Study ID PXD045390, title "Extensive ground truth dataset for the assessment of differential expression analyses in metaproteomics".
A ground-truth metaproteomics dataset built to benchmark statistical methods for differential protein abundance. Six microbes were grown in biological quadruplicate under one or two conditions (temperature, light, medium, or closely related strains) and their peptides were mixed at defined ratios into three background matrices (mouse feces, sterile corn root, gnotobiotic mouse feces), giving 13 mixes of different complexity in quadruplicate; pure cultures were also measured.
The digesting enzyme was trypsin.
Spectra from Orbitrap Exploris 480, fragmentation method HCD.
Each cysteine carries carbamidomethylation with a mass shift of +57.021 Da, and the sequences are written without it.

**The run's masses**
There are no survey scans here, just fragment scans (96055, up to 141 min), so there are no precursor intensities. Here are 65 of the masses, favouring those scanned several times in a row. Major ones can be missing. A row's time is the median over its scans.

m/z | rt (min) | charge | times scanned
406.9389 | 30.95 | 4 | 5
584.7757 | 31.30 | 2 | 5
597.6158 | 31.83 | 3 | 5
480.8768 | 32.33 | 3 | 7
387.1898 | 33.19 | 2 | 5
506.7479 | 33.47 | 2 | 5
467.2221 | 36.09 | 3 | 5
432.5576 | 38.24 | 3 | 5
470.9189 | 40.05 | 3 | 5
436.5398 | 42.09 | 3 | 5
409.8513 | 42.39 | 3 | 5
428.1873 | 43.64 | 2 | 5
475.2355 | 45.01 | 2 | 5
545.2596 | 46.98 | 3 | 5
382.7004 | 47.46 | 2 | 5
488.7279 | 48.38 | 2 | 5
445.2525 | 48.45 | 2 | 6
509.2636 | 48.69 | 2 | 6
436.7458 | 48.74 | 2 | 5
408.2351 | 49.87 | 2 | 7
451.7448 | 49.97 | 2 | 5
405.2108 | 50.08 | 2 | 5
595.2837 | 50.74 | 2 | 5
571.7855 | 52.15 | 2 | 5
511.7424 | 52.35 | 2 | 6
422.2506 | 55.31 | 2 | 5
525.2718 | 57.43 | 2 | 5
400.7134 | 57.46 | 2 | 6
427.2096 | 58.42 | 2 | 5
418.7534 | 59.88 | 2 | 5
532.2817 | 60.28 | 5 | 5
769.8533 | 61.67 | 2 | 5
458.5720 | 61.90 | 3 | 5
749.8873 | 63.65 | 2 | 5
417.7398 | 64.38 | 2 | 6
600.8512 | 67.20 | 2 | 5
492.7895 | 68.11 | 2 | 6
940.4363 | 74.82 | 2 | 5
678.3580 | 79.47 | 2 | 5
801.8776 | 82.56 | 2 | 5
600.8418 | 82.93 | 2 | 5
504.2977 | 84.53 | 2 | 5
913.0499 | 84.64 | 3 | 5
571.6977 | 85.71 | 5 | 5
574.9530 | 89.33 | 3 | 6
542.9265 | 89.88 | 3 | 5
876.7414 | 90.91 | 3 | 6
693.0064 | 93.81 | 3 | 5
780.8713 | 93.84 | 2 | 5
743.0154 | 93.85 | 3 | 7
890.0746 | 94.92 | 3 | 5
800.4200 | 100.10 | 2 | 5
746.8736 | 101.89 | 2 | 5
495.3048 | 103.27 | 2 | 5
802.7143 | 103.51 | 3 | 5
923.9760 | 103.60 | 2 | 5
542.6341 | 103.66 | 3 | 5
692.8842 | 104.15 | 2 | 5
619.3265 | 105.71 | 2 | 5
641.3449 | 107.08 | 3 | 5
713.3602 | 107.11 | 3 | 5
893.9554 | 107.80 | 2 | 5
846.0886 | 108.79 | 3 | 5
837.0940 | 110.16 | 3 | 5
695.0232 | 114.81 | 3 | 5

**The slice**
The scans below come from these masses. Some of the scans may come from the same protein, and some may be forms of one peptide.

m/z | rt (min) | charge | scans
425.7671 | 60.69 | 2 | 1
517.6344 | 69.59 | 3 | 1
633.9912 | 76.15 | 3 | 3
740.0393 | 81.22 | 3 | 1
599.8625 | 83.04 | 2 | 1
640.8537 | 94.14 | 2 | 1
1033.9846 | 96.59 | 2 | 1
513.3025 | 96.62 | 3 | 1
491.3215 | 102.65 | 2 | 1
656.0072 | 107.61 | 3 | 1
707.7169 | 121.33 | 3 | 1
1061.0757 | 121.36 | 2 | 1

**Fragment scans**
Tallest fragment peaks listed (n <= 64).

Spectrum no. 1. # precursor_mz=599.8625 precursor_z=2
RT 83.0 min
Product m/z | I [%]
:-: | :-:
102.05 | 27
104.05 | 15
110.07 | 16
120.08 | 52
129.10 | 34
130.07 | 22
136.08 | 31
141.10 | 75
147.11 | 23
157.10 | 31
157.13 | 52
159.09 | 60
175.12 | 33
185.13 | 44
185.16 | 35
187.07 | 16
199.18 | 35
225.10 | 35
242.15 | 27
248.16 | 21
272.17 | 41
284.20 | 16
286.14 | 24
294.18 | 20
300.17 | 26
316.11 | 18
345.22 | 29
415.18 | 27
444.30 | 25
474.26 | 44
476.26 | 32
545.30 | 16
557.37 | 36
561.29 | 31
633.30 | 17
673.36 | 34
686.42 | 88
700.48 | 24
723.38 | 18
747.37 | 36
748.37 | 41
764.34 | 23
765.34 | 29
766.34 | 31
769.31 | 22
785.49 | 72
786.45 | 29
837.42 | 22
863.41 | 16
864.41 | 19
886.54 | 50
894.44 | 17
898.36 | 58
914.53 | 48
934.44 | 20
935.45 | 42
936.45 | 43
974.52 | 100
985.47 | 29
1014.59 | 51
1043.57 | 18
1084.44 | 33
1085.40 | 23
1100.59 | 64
Putative peptide: LAGAGEVVLITR
Conf.: very likely, 90%
Competing matches: n/a
From: Alcohol dehydrogenase (RL0651, Q1MLK8, Rhizobium johnstonii)
Peak annotations: imm. E 102.05 | a2 157.13 | y1 175.12 | b2 185.13 | b3 242.15 | y6 700.48 | y8 886.54 | y10 1014.59
Probably mixed in: YSRPEMVAIWSPETK (3+), giving y1 147.11 | y2 248.16 | y4 474.26 | y5 561.29 | b5 633.30 | y6 747.37 | b6 764.34 | b7 863.41 | b8 934.44

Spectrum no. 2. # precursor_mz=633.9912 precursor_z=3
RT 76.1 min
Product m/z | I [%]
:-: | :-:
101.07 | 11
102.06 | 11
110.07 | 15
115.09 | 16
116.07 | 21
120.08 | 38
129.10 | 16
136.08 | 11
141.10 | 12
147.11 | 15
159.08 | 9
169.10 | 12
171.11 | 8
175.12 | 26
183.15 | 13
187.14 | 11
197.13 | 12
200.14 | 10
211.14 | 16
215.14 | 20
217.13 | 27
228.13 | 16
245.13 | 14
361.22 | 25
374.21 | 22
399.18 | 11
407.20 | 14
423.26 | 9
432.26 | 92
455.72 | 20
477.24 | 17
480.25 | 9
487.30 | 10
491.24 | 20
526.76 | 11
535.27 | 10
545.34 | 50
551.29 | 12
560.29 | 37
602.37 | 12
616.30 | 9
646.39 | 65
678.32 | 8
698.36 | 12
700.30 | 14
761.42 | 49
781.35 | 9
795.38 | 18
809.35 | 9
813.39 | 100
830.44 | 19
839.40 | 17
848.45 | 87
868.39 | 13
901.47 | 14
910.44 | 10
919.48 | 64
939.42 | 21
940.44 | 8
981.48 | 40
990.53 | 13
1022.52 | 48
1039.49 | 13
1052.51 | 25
Putative peptide: LGATHAFDPAASDTIASVR
Conf.: near certain, 99%
Competing matches: n/a
From: Alcohol dehydrogenase (RL0651, Q1MLK8, Rhizobium johnstonii)
Peak annotations: imm. H 110.07 | imm. F 120.08 | internal PA-CO 141.10 | internal AS 159.08 | internal PA 169.10 | b2 171.11 | y1 175.12 | internal TI-CO 187.14 | internal TI-H2O 197.13 | internal TI 215.14 | y3 361.22 | b8(2+) 407.20 | y4 432.26 | b9(2+) 455.72 | b5 480.25 | b10(2+) 491.24 | b11(2+) 526.76 | y5 545.34 | b6 551.29 | y6 646.39 | b14(2+) 678.32 | b7 698.36 | y7 761.42 | b8-H2O 795.38 | b8 813.39 | y8-H2O 830.44 | y8 848.45 | y9-H2O 901.47 | b9 910.44 | y9 919.48 | b10 981.48 | y10 990.53 | b11 1052.51

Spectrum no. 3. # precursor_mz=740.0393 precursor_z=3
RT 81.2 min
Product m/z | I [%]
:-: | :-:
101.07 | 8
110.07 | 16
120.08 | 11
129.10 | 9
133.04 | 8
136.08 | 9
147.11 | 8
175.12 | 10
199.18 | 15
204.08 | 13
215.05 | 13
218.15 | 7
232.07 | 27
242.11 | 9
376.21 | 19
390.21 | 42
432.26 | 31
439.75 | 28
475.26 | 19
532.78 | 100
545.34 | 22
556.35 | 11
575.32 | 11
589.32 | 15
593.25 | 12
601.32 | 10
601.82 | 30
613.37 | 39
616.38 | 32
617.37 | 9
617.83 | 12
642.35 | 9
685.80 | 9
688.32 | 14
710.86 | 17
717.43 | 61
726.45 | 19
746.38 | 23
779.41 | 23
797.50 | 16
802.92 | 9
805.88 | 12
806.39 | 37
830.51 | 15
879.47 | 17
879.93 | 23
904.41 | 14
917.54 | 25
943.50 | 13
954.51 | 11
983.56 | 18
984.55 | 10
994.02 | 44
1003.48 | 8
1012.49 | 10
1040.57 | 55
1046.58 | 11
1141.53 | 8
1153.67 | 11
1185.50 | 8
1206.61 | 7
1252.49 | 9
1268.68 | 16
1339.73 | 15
Putative peptide: ACTQARPNLCESLTAIGVTR
Conf.: near certain, 99%
Competing matches: n/a
From: Alcohol dehydrogenase (RL0651, Q1MLK8, Rhizobium johnstonii)
Peak annotations: imm. Q 101.07 | imm. C(cam) 133.04 | y1 175.12 | a2 204.08 | b2 232.07 | y4 432.26 | y5 545.34 | y6 616.38 | b12-H2O(2+) 685.80 | b6 688.32 | y7 717.43 | y8 830.51 | y16(2+) 879.47 | y9 917.54 | y17(2+) 943.50 | y18(2+) 994.02 | b9 1012.49 | y10 1046.58 | y11 1206.61
Probably mixed in: IRDLSGHVADIGGEAIGPAGLAK (3+), giving y1 147.11 | y2 218.15 | y6 556.35 | y7 613.37 | y8 726.45 | b7 779.41 | y11 983.56 | y12 1040.57 | y14 1268.68 | y15 1339.73

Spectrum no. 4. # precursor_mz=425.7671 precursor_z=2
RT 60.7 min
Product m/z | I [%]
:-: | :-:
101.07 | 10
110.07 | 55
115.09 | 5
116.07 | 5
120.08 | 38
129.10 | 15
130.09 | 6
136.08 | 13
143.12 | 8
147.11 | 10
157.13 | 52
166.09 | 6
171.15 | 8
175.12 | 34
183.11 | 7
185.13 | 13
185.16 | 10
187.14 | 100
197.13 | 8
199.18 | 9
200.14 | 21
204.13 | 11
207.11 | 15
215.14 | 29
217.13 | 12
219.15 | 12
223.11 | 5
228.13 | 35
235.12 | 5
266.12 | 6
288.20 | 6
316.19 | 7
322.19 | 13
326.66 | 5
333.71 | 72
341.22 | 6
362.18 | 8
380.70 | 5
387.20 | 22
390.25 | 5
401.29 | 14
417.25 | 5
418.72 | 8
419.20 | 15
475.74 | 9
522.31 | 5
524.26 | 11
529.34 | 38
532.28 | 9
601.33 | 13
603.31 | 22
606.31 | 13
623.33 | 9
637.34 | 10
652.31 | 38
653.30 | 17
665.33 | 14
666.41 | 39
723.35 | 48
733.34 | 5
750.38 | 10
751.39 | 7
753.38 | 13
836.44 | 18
Putative peptide: HALQLLR
Conf.: very likely, 90%
Competing matches: n/a
From: 4-hydroxy-tetrahydrodipicolinate synthase (dapA, A0A7W9ZRR1, Rhizobium leguminosarum)
Peak annotations: imm. Q 101.07 | imm. H 110.07 | y1 175.12 | y2 288.20 | b3 322.19 | y3 401.29 | precursor-NH3(2+) 417.25 | y4 529.34
Probably mixed in: TLINLAGAHPDR (3+), giving b2 215.14 | y3 387.20 | y4 524.26 | y6 652.31 | y7 723.35 | y8 836.44

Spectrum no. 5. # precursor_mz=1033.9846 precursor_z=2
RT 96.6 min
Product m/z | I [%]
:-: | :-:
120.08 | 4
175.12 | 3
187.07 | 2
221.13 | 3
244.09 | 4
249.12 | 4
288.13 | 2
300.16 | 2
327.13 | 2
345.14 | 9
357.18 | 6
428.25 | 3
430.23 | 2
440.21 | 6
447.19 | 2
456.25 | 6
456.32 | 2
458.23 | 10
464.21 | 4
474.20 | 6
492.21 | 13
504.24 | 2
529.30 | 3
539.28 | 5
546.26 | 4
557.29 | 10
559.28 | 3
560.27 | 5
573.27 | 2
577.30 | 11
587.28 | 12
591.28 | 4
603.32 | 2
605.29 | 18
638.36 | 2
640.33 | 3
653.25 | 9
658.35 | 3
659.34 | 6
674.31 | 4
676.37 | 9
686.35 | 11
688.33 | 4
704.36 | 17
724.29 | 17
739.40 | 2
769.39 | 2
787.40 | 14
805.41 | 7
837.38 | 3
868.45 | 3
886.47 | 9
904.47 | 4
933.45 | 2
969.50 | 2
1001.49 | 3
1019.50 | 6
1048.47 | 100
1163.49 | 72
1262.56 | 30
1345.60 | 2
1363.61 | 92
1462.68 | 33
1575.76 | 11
Putative peptide: FTGGELVTVDPNIACGTCR
Conf.: near certain, 99%
Competing matches: n/a
From: Alcohol dehydrogenase (RL0651, Q1MLK8, Rhizobium johnstonii)
Peak annotations: imm. F 120.08 | y1 175.12 | internal GE 187.07 | a2 221.13 | internal GGE 244.09 | b2 249.12 | b3-H2O 288.13 | internal GEL 300.16 | internal DPN 327.13 | internal TGGE 345.14 | internal GGEL 357.18 | internal DPNI 440.21 | a5 464.21 | b5-H2O 474.20 | b5 492.21 | a6 577.30 | b6-H2O 587.28 | b6 605.29 | y5 653.25 | a7 676.37 | b7-H2O 686.35 | b7 704.36 | y6 724.29 | b8-H2O 787.40 | b8 805.41 | y7 837.38 | b9-H2O 886.47 | b9 904.47 | b10-H2O 1001.49 | b10 1019.50 | y9 1048.47 | y10 1163.49 | y11 1262.56 | y12-H2O 1345.60 | y12 1363.61 | y13 1462.68 | y14 1575.76

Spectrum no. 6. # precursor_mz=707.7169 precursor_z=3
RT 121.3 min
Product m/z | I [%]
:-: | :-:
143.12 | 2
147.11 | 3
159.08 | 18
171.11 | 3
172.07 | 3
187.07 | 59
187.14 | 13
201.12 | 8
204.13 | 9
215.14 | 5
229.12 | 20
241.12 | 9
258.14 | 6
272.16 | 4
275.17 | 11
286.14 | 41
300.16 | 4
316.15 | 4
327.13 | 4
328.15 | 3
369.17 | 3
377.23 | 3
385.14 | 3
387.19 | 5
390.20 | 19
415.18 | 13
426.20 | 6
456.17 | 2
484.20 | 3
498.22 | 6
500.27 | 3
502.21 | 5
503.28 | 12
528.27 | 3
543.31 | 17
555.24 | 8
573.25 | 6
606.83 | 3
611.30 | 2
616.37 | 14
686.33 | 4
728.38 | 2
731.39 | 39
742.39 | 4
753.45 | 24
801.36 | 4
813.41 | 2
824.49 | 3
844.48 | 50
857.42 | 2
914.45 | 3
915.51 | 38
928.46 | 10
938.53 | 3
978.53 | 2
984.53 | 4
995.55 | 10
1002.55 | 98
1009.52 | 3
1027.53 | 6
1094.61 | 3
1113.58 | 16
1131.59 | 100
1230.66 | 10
Putative peptide: TIGLEEVADVVGNAPLPGEIK
Conf.: near certain, 98%
Competing matches: n/a
From: Alcohol dehydrogenase (RL0651, Q1MLK8, Rhizobium johnstonii)
Peak annotations: y1 147.11 | a2 187.14 | b2 215.14 | b3 272.16 | y7(2+) 377.23 | y5 543.31 | y15-NH3(2+) 731.39 | b7 742.39 | y7 753.45 | y8 824.49 | b9 928.46 | y9 938.53 | y10-NH3 978.53 | y10 995.55 | b10-H2O 1009.52 | b10 1027.53 | y11 1094.61

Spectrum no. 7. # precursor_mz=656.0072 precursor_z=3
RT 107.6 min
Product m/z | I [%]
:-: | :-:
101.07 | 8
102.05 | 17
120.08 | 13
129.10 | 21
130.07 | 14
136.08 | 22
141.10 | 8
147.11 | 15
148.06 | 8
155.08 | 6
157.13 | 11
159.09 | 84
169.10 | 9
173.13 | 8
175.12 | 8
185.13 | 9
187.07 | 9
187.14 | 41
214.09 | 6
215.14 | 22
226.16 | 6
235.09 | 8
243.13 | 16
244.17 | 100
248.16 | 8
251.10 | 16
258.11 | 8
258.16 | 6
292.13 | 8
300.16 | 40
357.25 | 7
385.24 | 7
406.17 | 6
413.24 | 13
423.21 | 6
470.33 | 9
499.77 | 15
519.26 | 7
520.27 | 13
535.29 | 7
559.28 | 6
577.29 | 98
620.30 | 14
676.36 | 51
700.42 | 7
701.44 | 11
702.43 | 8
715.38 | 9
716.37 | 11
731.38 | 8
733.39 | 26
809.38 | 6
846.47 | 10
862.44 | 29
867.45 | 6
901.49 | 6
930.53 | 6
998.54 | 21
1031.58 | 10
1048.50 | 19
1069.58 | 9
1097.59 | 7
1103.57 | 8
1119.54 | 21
Putative peptide: unidentified
Part of the spectrum fits: TIYQNLIAGEWVGSNATK (3+), giving y1 147.11 | b2 215.14 | y2 248.16 | y5 520.27 | y6 577.29 | b5 620.30 | y7 676.36 | b6 733.39 | b7 846.47 | y8 862.44 | y10 1048.50 | b10 1103.57 | y11 1119.54

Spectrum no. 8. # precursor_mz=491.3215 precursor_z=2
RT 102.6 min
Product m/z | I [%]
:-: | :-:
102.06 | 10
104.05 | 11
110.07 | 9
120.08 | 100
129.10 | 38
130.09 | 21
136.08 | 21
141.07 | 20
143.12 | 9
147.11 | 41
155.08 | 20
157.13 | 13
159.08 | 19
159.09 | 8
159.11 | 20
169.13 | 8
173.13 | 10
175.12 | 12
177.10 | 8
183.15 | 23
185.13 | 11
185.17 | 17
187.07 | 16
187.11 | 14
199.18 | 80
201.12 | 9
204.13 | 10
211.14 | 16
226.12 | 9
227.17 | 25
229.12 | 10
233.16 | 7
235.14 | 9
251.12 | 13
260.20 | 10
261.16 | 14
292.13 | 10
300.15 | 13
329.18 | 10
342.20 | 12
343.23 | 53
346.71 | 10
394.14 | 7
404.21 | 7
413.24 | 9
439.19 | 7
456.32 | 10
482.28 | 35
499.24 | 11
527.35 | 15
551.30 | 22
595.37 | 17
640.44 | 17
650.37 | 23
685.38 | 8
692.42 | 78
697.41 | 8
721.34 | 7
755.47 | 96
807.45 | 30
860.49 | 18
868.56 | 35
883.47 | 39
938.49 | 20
Putative peptide: ILDLALPVK
Conf.: near certain, 99%
Competing matches: n/a
From: Alpha-glucoside transport system transmembrane component of ABC transporter (aglF, Q1MLB3, Rhizobium johnstonii)
Peak annotations: y1-H2O 129.10 | y1-NH3 130.09 | y1 147.11 | a2 199.18 | b2 227.17 | internal DLA 300.15 | b3 342.20 | y3 343.23 | internal LDLA 413.24 | y4 456.32 | y5 527.35 | y6 640.44 | y7 755.47 | y8 868.56

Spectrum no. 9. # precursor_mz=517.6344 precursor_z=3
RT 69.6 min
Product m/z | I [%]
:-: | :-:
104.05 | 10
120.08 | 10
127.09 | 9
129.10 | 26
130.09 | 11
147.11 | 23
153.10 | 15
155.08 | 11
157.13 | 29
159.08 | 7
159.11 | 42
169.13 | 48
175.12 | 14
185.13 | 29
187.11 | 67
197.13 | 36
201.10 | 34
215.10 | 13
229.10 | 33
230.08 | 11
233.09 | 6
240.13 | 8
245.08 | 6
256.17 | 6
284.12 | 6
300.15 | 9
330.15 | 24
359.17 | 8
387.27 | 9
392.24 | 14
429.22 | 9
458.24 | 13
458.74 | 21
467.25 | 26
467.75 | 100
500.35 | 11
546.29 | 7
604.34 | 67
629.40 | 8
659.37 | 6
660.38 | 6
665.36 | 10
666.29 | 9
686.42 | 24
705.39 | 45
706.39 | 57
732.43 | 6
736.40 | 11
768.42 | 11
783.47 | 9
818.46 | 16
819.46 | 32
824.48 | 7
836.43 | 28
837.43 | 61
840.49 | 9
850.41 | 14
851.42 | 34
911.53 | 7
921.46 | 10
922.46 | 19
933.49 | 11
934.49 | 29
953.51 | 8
Putative peptide: SVEKPVAGPGELLVR
Conf.: near certain, 99%
Competing matches: n/a
From: Alcohol dehydrogenase (RL0651, Q1MLK8, Rhizobium johnstonii)
Peak annotations: a2 159.11 | y1 175.12 | b2 187.11 | y3 387.27 | y7(2+) 392.24 | y4 500.35 | y5 629.40 | y6 686.42 | y14(2+) 732.43 | b8 768.42 | y7 783.47 | y8 840.49 | y9 911.53

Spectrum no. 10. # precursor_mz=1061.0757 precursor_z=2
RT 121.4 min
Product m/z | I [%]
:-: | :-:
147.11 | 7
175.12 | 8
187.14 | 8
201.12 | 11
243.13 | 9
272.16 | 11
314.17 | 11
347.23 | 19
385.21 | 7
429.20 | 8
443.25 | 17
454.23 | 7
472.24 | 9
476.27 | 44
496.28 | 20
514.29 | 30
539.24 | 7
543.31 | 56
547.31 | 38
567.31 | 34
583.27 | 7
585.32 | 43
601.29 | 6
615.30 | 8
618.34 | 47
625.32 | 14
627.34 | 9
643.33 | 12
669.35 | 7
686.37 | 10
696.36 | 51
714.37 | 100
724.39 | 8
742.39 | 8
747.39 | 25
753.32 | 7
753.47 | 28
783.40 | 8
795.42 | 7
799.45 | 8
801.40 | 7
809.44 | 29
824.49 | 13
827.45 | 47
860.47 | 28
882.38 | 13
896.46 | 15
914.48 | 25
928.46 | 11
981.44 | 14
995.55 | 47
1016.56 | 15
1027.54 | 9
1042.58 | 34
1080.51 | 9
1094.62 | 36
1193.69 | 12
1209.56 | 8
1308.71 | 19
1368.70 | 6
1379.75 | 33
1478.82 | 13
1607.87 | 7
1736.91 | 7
The same neutral mass as scan 6, in a different charge state and at about the same time. Recurring here: that scan's b7, b9, b10, y1, y5, y8, y10 and y11.
Putative peptide: TIGLEEVADVVGNAPLPGEIK
Conf.: near certain, 99%
Competing matches: n/a
From: Alcohol dehydrogenase (RL0651, Q1MLK8, Rhizobium johnstonii)
Peak annotations: y1 147.11 | a2 187.14 | b3 272.16 | internal DVV 314.17 | internal VADV 385.21 | b5-H2O 496.28 | b5 514.29 | y5 543.31 | b6-H2O 625.32 | b6 643.33 | b7-H2O 724.39 | b7 742.39 | b8-H2O 795.42 | y8 824.49 | b9 928.46 | y10 995.55 | b10 1027.54 | y11 1094.62 | y12 1193.69 | y13 1308.71 | b14 1368.70 | y14 1379.75 | y15 1478.82 | y16 1607.87 | y17 1736.91

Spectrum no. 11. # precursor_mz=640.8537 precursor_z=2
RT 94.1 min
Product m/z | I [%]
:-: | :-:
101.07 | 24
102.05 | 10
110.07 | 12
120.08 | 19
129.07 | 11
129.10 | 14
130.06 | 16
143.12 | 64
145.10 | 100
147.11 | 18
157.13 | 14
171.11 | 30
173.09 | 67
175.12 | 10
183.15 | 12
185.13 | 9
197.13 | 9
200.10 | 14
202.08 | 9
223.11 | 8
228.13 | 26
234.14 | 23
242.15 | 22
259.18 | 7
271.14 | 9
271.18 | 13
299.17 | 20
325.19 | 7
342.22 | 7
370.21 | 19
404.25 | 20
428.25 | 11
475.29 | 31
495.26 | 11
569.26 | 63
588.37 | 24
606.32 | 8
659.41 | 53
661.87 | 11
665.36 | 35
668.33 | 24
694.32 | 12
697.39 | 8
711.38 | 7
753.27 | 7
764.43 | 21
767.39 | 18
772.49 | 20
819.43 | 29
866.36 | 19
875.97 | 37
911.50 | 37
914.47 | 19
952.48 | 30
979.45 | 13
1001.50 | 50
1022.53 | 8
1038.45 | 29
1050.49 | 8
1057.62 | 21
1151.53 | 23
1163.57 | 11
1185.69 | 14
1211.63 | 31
Putative peptide: AGLQFVGLANYK
Conf.: near certain, 99%
Competing matches: n/a
From: Alpha-glucoside transport system transmembrane component of ABC transporter (aglF, Q1MLB3, Rhizobium johnstonii)
Peak annotations: a2 101.07 | imm. F 120.08 | b2 129.07 | y1-H2O 129.10 | y1 147.11 | b3 242.15 | b4 370.21 | y4 495.26 | y6 665.36 | y7 764.43 | y8 911.50 | y9-NH3 1022.53
Probably mixed in: TAIDEAHQGDIIAIAGLSK (3+), giving b2 173.09 | y2 234.14 | y4 404.25 | y5 475.29 | y6 588.37 | y7 659.41 | y8 772.49 | b10 1038.45 | y11 1057.62 | b11 1151.53 | y12 1185.69

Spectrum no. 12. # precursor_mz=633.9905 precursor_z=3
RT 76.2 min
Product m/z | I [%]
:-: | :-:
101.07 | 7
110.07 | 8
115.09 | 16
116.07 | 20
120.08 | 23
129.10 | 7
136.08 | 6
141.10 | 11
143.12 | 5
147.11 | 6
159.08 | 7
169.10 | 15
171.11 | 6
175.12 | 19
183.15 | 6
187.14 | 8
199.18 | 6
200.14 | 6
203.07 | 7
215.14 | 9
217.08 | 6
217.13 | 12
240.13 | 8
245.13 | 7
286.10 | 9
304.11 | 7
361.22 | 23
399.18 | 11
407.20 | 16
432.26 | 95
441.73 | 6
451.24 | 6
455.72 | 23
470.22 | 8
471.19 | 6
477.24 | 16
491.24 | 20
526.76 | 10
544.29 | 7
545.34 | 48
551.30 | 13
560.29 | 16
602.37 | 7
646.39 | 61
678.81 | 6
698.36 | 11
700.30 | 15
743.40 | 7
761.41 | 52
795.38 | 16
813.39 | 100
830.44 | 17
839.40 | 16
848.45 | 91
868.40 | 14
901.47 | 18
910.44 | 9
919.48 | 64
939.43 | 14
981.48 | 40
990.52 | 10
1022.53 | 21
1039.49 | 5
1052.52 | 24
The same precursor as scan 2 and at about the same time. Recurring here: scan 2's y3, y4, y5, y6, y7, y8, y9 and y10.
Putative peptide: LGATHAFDPAASDTIASVR
Conf.: near certain, 99%
Competing matches: n/a
From: Alcohol dehydrogenase (RL0651, Q1MLK8, Rhizobium johnstonii)
Peak annotations: imm. H 110.07 | imm. F 120.08 | internal PA-CO 141.10 | a2 143.12 | internal AS 159.08 | internal PA 169.10 | b2 171.11 | y1 175.12 | internal TI-CO 187.14 | internal SD 203.07 | internal TI 215.14 | internal DT 217.08 | internal PAA 240.13 | internal SDT-H2O 286.10 | internal SDT 304.11 | y3 361.22 | b8(2+) 407.20 | y4 432.26 | y9-H2O(2+) 451.24 | b9(2+) 455.72 | b10(2+) 491.24 | b11(2+) 526.76 | y11(2+) 544.29 | y5 545.34 | b6 551.30 | y6 646.39 | b7 698.36 | y7-H2O 743.40 | y7 761.41 | b8-H2O 795.38 | b8 813.39 | y8-H2O 830.44 | y8 848.45 | y9-H2O 901.47 | b9 910.44 | y9 919.48 | b10 981.48 | y10 990.52 | b11 1052.52

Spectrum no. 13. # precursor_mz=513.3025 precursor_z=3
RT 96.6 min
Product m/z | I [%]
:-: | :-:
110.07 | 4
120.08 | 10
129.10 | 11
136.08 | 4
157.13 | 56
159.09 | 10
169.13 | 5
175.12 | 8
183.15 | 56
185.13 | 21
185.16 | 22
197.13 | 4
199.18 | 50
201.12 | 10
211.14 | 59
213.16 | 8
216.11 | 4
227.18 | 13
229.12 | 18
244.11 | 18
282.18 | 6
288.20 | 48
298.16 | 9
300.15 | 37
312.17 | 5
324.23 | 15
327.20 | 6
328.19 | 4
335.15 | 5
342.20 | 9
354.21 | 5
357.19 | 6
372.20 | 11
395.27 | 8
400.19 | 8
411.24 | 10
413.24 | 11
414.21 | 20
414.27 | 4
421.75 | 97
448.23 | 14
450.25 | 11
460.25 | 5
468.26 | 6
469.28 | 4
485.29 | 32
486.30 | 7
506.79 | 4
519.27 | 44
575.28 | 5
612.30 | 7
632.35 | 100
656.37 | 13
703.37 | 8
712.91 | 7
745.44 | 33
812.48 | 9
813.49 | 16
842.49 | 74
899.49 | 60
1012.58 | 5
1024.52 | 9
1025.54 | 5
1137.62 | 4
Compared with scan 8, this peptide measures about 556.26 Da heavier. Recurring here: scan 8's b2 and b3. Moved by the same mass: scan 8's y1 to 703.37 (y6 here), y3 to 899.49 (y8 here), y4 to 1012.58 (y9 here).
Putative peptide: ILDLALPVKDGDIR
Conf.: near certain, 99%
Competing matches: n/a
From: Alpha-glucoside transport system transmembrane component of ABC transporter (aglF, Q1MLB3, Rhizobium johnstonii)
Peak annotations: y1 175.12 | a2 199.18 | b2 227.18 | y2 288.20 | internal DLA 300.15 | b3 342.20 | internal LDLA 413.24 | y8(2+) 450.25 | y4 460.25 | y9(2+) 506.79 | y5 575.28 | internal PVKDGD 612.30 | y12(2+) 656.37 | y6 703.37 | y13(2+) 712.91 | y8 899.49 | y9 1012.58
Probably mixed in: AIPLLAICR (2+), giving b2 185.13 | b3 282.18 | y2 335.15 | b4 395.27 | y3 448.23 | y4 519.27 | y5 632.35 | y6 745.44 | y7 842.49

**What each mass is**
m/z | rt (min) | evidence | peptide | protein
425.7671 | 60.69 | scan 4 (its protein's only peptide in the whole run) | HALQLLR | dapA (rests on one peptide)
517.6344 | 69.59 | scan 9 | SVEKPVAGPGELLVR | Alcohol dehydrogenase (Q1MLK8)
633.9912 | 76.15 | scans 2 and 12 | LGATHAFDPAASDTIASVR | Alcohol dehydrogenase (Q1MLK8)
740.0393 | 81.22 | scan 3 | ACTQARPNLCESLTAIGVTR | Alcohol dehydrogenase (Q1MLK8)
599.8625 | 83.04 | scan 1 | LAGAGEVVLITR | Alcohol dehydrogenase (Q1MLK8)
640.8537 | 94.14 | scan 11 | AGLQFVGLANYK | aglF
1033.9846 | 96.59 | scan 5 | FTGGELVTVDPNIACGTCR | Alcohol dehydrogenase (Q1MLK8)
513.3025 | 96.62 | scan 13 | ILDLALPVKDGDIR | aglF
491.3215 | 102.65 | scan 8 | ILDLALPVK | aglF
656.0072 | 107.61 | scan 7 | unlabelled | -
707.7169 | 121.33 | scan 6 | TIGLEEVADVVGNAPLPGEIK | Alcohol dehydrogenase (Q1MLK8)
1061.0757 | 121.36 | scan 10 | TIGLEEVADVVGNAPLPGEIK | Alcohol dehydrogenase (Q1MLK8)

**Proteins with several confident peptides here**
- Scans 1, 2, 3, 5, 6, 9, 10 and 12: 6 peptides of Alcohol dehydrogenase (RL0651, Q1MLK8, Rhizobium johnstonii). These scans cover residues 16-30, 74-112, 181-192, 203-221 and 311-331 of its 336 residues.
- Scans 8, 11 and 13: 3 peptides of Alpha-glucoside transport system transmembrane component of ABC transporter (aglF, Q1MLB3, Rhizobium johnstonii). These scans cover residues 29-42 and 87-98 of its 337 residues.